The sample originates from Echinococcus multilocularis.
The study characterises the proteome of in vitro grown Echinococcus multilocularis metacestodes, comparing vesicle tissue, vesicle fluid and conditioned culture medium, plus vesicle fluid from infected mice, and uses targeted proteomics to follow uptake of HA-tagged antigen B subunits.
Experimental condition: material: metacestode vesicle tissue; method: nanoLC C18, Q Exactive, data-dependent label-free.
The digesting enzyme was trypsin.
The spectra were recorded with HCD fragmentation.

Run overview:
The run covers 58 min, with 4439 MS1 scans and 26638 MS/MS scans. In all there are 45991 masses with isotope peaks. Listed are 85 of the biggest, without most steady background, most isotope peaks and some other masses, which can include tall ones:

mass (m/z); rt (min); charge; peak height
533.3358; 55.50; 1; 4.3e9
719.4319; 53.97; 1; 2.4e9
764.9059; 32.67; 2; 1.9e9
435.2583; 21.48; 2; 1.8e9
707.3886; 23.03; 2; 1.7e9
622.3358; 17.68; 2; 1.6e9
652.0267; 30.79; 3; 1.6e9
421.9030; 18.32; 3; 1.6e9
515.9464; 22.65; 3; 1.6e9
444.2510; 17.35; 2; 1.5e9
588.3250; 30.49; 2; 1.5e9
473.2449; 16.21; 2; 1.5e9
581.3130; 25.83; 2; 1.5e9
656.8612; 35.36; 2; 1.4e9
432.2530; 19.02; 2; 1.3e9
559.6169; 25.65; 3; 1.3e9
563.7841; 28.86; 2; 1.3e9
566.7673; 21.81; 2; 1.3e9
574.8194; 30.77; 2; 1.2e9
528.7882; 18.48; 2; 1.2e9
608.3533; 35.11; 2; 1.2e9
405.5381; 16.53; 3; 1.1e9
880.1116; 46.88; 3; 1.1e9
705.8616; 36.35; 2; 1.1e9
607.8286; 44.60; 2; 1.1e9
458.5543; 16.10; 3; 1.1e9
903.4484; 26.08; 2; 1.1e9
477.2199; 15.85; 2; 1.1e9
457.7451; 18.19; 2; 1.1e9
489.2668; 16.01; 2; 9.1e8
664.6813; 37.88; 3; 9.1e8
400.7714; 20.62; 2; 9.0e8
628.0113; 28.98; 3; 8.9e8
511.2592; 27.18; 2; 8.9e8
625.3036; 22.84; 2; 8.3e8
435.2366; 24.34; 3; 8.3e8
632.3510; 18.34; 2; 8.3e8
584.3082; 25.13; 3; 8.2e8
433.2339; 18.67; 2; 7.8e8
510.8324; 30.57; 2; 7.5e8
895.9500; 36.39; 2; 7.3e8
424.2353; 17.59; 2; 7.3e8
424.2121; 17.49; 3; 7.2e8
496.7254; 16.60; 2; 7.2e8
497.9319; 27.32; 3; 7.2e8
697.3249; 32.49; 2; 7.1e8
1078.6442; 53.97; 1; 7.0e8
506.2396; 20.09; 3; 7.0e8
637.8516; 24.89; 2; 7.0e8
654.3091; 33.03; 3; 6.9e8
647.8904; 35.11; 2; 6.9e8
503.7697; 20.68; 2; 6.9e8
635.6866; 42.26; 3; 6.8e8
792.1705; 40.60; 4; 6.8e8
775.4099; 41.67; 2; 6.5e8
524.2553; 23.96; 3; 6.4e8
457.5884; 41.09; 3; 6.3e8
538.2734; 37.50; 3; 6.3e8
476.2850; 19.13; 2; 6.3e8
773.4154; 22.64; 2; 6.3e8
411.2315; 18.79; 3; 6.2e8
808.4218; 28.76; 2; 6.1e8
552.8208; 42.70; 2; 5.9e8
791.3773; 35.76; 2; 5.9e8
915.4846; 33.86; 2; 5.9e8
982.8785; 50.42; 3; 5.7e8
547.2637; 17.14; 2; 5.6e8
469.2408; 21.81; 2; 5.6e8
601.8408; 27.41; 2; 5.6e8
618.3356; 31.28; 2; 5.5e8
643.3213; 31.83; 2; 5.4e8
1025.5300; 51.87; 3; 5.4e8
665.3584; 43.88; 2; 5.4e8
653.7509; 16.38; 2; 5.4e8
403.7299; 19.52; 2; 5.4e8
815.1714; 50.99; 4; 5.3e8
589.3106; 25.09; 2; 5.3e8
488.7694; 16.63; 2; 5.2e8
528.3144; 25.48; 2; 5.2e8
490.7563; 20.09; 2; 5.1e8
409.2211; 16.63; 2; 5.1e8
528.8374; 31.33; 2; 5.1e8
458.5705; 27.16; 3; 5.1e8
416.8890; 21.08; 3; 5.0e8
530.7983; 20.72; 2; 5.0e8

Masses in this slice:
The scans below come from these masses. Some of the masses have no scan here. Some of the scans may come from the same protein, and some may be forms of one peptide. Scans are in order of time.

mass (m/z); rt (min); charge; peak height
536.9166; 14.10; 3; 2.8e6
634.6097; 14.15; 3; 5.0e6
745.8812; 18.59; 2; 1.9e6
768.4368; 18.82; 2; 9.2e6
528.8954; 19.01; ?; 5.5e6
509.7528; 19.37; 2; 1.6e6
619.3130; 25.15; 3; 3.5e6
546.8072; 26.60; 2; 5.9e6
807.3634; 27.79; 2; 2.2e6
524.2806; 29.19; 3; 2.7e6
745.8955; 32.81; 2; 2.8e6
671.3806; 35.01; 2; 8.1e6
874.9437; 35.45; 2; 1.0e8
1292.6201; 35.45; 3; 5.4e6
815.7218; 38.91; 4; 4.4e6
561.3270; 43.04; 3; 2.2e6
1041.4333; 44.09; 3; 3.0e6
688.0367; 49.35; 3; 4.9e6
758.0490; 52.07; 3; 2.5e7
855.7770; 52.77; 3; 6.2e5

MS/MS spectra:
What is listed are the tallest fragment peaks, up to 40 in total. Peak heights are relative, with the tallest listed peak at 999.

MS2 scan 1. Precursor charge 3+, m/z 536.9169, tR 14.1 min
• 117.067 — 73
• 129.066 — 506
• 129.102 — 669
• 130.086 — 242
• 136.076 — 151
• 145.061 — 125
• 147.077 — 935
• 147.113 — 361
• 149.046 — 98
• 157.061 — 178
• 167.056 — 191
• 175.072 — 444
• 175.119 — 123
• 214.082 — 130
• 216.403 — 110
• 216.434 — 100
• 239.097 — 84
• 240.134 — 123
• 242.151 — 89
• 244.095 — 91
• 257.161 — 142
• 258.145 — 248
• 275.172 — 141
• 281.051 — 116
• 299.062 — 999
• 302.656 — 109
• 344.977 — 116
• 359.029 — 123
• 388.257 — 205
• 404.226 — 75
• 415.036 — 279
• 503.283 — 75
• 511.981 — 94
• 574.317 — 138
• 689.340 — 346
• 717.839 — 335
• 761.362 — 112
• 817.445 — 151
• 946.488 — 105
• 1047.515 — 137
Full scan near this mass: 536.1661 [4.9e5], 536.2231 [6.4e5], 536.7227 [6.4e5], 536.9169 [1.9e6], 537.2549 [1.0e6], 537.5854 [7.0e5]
Ranking:
1. SSGSNETEKDADLQK (near certain, 99%)
Marked peaks:
ion	m/z
internal-SG-CO	117.067
y1-H2O	129.102
y1-NH3	130.086
internal-SG	145.061
a2	147.077
y1	147.113
b2-H2O	157.061
b2	175.072
b3-H2O	214.082
internal-LQ	242.151
internal-NE	244.095
y2-H2O	257.161
y2-NH3	258.145
y2	275.172
y3	388.257
y4	503.283
y5	574.317
y6	689.340
y13²⁺	717.839
y14²⁺	761.362
y7	817.445
y8	946.488
y9	1047.515

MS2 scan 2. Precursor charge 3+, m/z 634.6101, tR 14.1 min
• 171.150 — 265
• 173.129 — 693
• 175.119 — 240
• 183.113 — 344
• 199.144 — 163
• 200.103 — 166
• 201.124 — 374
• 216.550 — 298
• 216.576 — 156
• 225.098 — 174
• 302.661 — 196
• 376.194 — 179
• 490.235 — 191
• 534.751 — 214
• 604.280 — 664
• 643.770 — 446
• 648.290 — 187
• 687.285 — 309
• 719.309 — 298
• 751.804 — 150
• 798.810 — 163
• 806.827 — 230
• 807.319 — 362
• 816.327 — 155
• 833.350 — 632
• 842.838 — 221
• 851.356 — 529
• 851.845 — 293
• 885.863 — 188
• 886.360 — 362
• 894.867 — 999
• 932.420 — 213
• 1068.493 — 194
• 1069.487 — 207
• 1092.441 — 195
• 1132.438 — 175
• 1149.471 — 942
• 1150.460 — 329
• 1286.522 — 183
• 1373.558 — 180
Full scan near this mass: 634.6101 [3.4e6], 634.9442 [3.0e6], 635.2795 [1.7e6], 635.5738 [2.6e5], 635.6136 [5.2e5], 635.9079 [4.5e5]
Ranking:
1. ISAQESHGC[Carbamidomethyl]VNDNNSNR (near certain, 99%)
Marked peaks:
ion	m/z
a2	173.129
y1	175.119
b2-H2O	183.113
internal-AQ	200.103
b2	201.124
internal-SH	225.098
y3	376.194
y4	490.235
y5	604.280
y11²⁺	643.770
y12²⁺	687.285
y6	719.309
y13²⁺	751.804
b15-NH3²⁺	798.810
y14-H2O²⁺	806.827
y7-NH3	816.327
y7	833.350
y15-NH3²⁺	842.838
y15²⁺	851.356
y16-H2O²⁺	885.863
y16-NH3²⁺	886.360
y16²⁺	894.867
y8	932.420
b10	1069.487
y9	1092.441
y10-NH3	1132.438
y10	1149.471
y11	1286.522
y12	1373.558

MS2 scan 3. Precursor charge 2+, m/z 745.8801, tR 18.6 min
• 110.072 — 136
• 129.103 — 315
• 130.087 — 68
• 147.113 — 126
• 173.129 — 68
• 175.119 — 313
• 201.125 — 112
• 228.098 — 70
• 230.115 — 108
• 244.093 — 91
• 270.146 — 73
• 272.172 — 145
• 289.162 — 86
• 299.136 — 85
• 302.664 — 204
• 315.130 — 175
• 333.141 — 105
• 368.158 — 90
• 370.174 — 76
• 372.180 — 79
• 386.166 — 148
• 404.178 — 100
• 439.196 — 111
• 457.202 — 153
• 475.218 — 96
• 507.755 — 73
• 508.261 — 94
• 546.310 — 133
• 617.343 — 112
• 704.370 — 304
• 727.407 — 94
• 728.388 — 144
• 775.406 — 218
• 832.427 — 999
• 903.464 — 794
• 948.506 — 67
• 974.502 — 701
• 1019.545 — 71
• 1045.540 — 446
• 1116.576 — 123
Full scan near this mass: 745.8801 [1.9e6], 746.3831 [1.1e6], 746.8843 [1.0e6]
Ranking:
1. ISSSAAAAGASAGTVGGR (near certain, 99%)
Marked peaks:
ion	m/z
a2	173.129
y1	175.119
b2	201.125
internal-SAA	230.115
b3-H2O	270.146
y3	289.162
internal-SSSA	333.141
y7	617.343
y8	704.370
y9	775.406
y10	832.427
y11	903.464
y12	974.502
y13	1045.540
y14	1116.576

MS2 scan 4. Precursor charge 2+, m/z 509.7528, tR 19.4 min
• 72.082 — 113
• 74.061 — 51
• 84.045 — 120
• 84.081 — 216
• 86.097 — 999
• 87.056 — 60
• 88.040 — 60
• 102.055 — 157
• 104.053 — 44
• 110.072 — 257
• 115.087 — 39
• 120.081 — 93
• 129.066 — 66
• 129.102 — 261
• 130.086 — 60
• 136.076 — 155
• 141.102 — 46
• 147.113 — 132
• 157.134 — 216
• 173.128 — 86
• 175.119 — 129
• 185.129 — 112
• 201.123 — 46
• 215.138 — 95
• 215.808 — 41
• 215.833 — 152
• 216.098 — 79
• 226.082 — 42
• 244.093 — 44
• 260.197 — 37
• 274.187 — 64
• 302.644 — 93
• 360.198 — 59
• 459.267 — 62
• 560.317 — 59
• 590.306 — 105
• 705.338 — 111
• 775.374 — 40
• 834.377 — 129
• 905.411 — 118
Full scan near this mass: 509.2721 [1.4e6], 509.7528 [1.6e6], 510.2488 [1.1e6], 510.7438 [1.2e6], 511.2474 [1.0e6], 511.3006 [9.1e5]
Ranking:
1. IAEDMVNAR (near certain, 99%)
Marked peaks:
ion	m/z
V immonium	72.082
E-H2O immonium	84.045
L/I immonium	86.097
N immonium	87.056
D immonium	88.040
E immonium	102.055
M immonium	104.053
a2	157.134
y1	175.119
b2	185.129
y3	360.198
y4	459.267
y5	590.306
y6	705.338
y7	834.377
y8	905.411

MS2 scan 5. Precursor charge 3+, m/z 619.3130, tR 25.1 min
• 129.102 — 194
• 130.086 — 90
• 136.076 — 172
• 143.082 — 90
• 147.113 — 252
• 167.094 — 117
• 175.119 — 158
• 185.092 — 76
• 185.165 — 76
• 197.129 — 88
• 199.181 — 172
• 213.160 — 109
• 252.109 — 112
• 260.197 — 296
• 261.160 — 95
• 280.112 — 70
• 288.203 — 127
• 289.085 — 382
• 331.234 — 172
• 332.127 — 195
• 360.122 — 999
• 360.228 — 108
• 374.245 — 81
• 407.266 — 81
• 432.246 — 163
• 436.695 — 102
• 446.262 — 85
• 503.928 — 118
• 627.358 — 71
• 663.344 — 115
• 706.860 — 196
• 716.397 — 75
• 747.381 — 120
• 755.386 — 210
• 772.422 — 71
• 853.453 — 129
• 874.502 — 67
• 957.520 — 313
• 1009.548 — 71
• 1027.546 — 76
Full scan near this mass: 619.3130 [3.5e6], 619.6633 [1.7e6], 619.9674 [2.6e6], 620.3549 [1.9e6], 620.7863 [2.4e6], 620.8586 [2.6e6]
Ranking:
1. LIDPDTGEELPKDPSTK as its M+1 isotope (toss-up, 60%)
Marked peaks:
ion	m/z
y1-H2O	129.102
y1-NH3	130.086
y1	147.113
a2	199.181
y4	432.246
y7-NH3	755.386
y7	772.422

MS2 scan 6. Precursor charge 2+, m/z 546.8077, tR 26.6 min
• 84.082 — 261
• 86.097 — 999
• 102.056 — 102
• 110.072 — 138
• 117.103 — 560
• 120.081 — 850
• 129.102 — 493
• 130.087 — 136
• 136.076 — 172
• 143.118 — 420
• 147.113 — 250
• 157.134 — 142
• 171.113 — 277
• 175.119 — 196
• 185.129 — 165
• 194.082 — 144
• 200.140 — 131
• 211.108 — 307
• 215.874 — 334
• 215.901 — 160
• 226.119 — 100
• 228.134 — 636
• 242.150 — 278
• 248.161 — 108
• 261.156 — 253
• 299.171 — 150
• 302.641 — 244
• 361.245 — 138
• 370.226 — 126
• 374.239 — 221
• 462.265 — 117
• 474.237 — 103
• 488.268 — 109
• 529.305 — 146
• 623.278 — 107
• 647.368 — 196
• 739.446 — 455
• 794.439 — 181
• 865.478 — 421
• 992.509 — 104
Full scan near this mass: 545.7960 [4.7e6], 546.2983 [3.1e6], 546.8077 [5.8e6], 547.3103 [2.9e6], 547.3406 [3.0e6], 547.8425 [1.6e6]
Ranking:
1. VQAFSSVLNK (near certain, 99%)
Marked peaks:
ion	m/z
K-NH3 immonium	84.082
L/I immonium	86.097
F immonium	120.081
y1-H2O	129.102
y1-NH3	130.087
y1	147.113
a2	200.140
b2-NH3	211.108
b2	228.134
y2	261.156
b3	299.171
y3	374.239
y9-H2O²⁺	488.268
y6	647.368
y7	794.439
y8	865.478

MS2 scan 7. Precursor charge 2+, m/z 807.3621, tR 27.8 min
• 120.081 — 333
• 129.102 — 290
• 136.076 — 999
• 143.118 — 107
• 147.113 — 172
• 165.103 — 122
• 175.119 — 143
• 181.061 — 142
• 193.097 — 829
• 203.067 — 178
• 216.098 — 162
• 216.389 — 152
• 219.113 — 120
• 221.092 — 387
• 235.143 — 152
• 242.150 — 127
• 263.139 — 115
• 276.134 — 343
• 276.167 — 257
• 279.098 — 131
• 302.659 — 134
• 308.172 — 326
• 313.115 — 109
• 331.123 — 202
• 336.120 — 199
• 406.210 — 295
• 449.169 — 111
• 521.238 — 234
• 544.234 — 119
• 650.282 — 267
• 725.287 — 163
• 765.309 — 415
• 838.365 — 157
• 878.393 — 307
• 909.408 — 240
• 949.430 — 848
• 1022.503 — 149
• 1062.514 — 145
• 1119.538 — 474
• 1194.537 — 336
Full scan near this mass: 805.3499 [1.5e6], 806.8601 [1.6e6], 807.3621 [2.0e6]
Ranking:
1. GYDSAGIAIDEDC[Carbamidomethyl]VK as its M+1 isotope (near certain, 99%)
Marked peaks:
ion	m/z
y1-H2O	129.102
Y immonium	136.076
y1	147.113
a2	193.097
internal-DS	203.067
internal-SAG	216.098
b2	221.092
internal-AGI	242.150
internal-YD	279.098
internal-DSAG	331.123
b3	336.120
y3	406.210
y4	521.238
y5	650.282
y6	765.309
y7	878.393
y8	949.430
y9	1062.514
y10	1119.538

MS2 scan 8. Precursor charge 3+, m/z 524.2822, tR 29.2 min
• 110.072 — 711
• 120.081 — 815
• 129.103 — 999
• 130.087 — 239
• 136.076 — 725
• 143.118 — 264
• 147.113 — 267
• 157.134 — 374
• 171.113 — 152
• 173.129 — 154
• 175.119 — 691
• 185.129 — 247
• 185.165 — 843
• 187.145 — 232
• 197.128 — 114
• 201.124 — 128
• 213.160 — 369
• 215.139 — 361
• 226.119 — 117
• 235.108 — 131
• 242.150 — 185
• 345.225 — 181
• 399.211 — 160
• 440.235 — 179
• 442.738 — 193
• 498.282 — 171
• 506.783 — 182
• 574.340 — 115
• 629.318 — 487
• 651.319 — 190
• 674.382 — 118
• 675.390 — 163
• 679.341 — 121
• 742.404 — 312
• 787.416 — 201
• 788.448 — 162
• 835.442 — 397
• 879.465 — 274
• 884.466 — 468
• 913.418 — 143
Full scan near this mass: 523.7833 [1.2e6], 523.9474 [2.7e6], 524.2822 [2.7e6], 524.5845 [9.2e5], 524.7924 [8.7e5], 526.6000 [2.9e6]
Ranking:
1. VLTTFEHIMVSHR as its M+1 isotope (near certain, 99%)
Marked peaks:
ion	m/z
H immonium	110.072
F immonium	120.081
y1	175.119
a2	185.165
internal-LT-CO	187.145
internal-LT-H2O	197.128
b2	213.160
internal-LT	215.139
y3	399.211
y7²⁺	440.235
y4	498.282
y5	629.318
y11²⁺	679.341
y6	742.404
y7	879.465

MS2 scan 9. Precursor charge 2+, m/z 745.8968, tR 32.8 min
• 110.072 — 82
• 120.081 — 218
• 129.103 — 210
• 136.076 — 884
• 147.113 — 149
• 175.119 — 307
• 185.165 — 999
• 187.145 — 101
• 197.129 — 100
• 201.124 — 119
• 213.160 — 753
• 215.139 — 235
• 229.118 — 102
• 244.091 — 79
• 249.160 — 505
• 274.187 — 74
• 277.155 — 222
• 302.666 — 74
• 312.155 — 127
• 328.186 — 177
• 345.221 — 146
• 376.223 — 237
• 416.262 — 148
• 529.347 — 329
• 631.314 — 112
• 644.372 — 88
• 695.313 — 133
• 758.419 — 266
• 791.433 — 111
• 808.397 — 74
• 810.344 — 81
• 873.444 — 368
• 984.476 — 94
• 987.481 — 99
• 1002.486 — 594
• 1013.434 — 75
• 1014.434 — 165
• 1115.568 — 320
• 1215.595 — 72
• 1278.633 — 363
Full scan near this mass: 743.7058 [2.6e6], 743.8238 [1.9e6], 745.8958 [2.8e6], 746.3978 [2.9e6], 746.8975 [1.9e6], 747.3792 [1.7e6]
Ranking:
1. VIYLEDNDIAAVR (near certain, 99%)
Marked peaks:
ion	m/z
Y immonium	136.076
y1	175.119
a2	185.165
internal-DI-CO	201.124
b2	213.160
internal-DI	229.118
internal-IY-CO	249.160
y2	274.187
internal-IY	277.155
y3	345.221
b3	376.223
y4	416.262
y5	529.347
y6	644.372
y7	758.419
y8	873.444
y9-H2O	984.476
y9	1002.486
y10	1115.568
y11	1278.633

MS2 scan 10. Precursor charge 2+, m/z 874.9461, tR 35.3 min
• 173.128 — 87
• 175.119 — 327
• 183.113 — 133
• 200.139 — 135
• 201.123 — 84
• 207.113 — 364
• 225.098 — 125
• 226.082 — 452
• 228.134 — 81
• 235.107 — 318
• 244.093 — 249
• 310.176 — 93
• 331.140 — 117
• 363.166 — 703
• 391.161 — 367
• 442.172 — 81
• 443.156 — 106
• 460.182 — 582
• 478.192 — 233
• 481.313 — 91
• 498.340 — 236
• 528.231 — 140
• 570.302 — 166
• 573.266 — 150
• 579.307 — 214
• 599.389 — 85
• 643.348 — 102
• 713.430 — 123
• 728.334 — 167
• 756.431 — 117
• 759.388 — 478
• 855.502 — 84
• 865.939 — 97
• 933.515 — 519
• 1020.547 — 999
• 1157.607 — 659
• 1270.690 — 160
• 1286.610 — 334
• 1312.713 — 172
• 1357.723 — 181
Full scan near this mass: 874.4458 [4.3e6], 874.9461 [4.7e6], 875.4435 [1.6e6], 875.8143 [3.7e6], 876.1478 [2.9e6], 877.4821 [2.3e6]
Ranking: no peptide assigned

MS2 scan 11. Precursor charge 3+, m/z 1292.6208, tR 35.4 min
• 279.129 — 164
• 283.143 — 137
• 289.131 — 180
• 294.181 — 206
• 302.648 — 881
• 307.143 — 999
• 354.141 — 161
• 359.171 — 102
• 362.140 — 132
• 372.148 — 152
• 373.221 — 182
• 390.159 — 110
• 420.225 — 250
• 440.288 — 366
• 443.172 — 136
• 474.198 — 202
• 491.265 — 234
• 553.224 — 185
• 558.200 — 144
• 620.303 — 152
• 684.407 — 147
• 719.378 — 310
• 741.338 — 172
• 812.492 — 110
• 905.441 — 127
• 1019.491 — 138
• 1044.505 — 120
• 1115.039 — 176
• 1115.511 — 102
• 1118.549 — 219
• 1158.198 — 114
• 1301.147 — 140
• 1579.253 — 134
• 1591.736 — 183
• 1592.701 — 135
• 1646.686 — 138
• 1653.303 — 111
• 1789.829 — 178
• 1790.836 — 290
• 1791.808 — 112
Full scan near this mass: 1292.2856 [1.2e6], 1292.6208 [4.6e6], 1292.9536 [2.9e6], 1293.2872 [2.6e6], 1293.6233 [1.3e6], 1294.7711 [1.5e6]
Ranking: not identified

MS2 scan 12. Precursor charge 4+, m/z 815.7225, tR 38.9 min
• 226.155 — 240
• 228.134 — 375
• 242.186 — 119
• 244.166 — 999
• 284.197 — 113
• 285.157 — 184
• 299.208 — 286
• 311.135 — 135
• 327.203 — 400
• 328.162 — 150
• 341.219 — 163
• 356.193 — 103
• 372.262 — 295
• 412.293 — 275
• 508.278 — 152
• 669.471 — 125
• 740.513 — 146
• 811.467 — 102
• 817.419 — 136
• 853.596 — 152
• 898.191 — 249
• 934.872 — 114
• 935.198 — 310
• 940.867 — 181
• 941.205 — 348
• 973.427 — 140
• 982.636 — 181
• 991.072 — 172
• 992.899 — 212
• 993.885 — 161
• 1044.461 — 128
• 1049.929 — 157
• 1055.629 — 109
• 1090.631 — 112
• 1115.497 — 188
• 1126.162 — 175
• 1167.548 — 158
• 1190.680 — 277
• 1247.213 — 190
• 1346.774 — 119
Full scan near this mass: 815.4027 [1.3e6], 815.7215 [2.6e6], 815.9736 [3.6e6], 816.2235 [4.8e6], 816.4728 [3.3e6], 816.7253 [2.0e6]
Ranking: unknown

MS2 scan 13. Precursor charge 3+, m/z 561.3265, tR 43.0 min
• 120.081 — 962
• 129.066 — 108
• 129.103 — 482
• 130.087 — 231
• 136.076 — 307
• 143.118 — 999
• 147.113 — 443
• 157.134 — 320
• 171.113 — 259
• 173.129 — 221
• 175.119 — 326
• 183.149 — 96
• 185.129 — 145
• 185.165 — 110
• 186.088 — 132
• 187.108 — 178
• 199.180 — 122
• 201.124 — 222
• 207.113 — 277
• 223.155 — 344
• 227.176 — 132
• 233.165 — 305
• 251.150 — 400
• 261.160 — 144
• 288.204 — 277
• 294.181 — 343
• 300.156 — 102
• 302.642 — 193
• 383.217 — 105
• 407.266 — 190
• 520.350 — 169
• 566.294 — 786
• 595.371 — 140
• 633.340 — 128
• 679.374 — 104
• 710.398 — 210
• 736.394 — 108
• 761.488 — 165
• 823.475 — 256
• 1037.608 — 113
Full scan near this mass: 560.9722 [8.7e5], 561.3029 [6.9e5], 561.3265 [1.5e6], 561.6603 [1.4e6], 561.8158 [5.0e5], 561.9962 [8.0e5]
Ranking:
1. HISLDIGGQQILLFK (near certain, 99%)
Marked peaks:
ion	m/z
F immonium	120.081
y1-H2O	129.103
y1-NH3	130.087
y1	147.113
a2	223.155
b2	251.150
y2	294.181
y3	407.266
y4	520.350
b5	566.294
b6	679.374
b7	736.394
y6	761.488

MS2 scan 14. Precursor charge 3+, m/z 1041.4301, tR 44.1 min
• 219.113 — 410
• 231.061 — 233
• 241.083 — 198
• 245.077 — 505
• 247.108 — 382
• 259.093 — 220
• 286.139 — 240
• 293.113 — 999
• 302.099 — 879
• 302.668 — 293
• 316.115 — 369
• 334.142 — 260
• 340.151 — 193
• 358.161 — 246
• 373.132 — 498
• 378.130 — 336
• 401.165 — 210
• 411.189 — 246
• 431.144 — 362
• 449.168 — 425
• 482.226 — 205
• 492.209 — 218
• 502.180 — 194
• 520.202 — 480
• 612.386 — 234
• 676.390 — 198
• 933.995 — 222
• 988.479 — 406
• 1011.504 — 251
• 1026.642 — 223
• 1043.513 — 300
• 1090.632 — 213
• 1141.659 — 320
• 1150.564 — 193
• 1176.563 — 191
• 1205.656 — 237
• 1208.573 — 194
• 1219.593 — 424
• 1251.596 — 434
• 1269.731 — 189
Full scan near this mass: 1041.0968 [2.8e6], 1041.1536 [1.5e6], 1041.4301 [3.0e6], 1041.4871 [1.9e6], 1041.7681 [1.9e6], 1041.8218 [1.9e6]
Ranking: no peptide assigned

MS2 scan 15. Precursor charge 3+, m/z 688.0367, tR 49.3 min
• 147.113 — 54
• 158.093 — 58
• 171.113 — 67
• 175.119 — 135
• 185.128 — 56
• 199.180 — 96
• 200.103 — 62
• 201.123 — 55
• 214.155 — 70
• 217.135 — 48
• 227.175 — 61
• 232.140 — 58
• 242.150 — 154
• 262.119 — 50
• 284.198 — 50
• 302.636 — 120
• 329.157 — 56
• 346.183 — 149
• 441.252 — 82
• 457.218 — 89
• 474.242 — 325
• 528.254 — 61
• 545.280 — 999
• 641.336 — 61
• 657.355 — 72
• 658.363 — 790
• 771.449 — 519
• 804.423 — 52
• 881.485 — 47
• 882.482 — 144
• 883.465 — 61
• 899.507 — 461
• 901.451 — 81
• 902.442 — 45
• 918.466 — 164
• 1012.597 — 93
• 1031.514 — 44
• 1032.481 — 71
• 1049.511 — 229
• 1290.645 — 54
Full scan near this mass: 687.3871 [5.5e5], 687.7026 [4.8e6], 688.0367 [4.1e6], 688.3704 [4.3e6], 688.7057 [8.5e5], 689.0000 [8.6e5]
Ranking:
1. LGLSSQAFNMLQLLAQNGR as its M+1 isotope (near certain, 99%)
Marked peaks:
ion	m/z
y1-NH3	158.093
b2	171.113
y1	175.119
internal-LA	185.128
internal-LL-CO	199.180
internal-QA	200.103
internal-LS	201.123
internal-LQ-CO	214.155
internal-LL	227.175
y2	232.140
internal-LQ	242.150
internal-FN	262.119
b3	284.198
y3-NH3	329.157
y3	346.183
y4-NH3	457.218
y4	474.242
y5-NH3	528.254
y5	545.280
y6-NH3	641.336
b7	657.355
y6	658.363
y7	771.449
b8	804.423
y8-NH3	882.482
y8	899.507
b9-NH3	901.451
b9	918.466
y9	1012.597
b10-NH3	1032.481
b10	1049.511
b12	1290.645

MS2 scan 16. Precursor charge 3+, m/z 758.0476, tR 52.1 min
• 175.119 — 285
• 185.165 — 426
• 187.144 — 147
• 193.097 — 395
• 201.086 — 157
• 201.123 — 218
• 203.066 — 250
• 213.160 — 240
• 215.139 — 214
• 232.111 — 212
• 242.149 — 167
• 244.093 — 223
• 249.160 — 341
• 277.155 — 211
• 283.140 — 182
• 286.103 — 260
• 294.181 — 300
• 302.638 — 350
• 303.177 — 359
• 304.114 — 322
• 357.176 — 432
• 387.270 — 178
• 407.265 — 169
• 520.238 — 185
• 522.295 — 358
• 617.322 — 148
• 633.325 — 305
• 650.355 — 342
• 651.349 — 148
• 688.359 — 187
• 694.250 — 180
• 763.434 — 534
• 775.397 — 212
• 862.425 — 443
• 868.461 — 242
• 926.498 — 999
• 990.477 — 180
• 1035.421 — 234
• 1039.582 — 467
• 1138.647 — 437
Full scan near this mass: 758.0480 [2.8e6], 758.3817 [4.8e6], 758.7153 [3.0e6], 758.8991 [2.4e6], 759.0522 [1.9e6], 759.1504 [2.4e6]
Ranking: no reliable match
Some peaks fit a peptide that may have been co-isolated: LTSAELLGKLEQDLAAELFQSSADDVLR, charge 4, m/z 758.90; its peaks: y1 175.119, b2 215.139, y3 387.270, y5 617.322, y6 688.359, y7 775.397, y8 862.425

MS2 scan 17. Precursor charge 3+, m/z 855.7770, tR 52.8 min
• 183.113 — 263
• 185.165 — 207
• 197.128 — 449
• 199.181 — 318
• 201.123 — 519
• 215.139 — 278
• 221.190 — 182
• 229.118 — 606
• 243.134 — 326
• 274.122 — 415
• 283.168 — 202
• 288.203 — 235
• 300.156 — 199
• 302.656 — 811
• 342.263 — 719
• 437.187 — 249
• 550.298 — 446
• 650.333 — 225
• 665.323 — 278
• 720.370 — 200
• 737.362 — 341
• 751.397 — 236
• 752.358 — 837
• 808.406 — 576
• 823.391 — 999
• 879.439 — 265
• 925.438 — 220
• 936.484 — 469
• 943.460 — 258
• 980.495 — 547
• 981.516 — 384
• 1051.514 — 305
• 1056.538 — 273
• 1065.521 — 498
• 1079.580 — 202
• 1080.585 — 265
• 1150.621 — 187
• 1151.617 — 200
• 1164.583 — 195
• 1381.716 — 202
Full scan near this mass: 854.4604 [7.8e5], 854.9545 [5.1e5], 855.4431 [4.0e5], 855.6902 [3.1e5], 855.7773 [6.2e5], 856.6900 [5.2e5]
Ranking:
1. ELVEELTELPVM[Oxidation]VELASDFLDR as its M+2 isotope (very likely, 90%)
Marked peaks:
ion	m/z
a2	215.139
b2	243.134
y4	550.298
y5	665.323
y6	752.358
y7	823.391
b8-H2O	925.438
y8	936.484
b8	943.460
b9	1056.538
y9	1065.521
y10	1164.583

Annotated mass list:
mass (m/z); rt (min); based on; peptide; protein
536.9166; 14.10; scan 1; SSGSNETEKDADLQK; ubiquitinyl hydrolase 1 (A0A068XY86)
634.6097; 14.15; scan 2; ISAQESHGC[Carbamidomethyl]VNDNNSNR; ubiquitinyl hydrolase 1 (A0A068XY86)
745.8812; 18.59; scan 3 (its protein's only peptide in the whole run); ISSSAAAAGASAGTVGGR; Microphthalmia associated transcription factor (A0A068YA83) (rests on one peptide)
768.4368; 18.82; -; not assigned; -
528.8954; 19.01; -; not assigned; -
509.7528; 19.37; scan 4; IAEDMVNAR; glutamine--fructose-6-phosphate transaminase (isomerizing) (A0A087VYF2)
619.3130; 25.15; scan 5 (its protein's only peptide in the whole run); LIDPDTGEELPKDPSTK as its M+1 isotope (uncertain); Basement membrane specific heparan sulfate (A0A068Y0Z0), if the peptide is right (rests on one peptide)
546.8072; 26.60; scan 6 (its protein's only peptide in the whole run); VQAFSSVLNK; Oligomycin sensitivity conferral protein (A0A068Y9R0) (rests on one peptide)
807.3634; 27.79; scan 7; GYDSAGIAIDEDC[Carbamidomethyl]VK as its M+1 isotope; glutamine--fructose-6-phosphate transaminase (isomerizing) (A0A087VYF2)
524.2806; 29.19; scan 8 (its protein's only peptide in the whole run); VLTTFEHIMVSHR as its M+1 isotope; Oligomycin sensitivity conferral protein (A0A068Y9R0) (rests on one peptide)
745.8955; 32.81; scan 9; VIYLEDNDIAAVR; glutamine--fructose-6-phosphate transaminase (isomerizing) (A0A087VYF2)
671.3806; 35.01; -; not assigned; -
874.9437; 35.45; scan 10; not assigned; -
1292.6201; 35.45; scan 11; not assigned; -
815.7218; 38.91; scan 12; not assigned; -
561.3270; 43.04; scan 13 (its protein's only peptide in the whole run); HISLDIGGQQILLFK; Dynein light chain (A0A087VXE7) (rests on one peptide)
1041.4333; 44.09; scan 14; not assigned; -
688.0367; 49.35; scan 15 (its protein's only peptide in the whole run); LGLSSQAFNMLQLLAQNGR as its M+1 isotope; Oligomycin sensitivity conferral protein (A0A068Y9R0) (rests on one peptide)
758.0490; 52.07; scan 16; not assigned; -
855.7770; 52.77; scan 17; ELVEELTELPVM[Oxidation]VELASDFLDR as its M+2 isotope; glutamine--fructose-6-phosphate transaminase (isomerizing) (A0A087VYF2)

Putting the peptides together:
- Scans 1 and 2: 2 peptides of ubiquitinyl hydrolase 1 (EmuJ_001174800, A0A068XY86). These scans cover residues 185-199 and 236-252 of its 286 residues.
- Scans 4, 7, 9 and 17: 4 peptides of glutamine--fructose-6-phosphate transaminase (isomerizing) (EmuJ_000097800, A0A087VYF2). These scans cover residues 34-48, 298-310, 411-432 and 555-563 of its 707 residues.
- Scans 6, 8 and 15: 3 peptides of Oligomycin sensitivity conferral protein (EmuJ_000919400, A0A068Y9R0). These scans cover residues 82-110 and 117-129 of its 206 residues.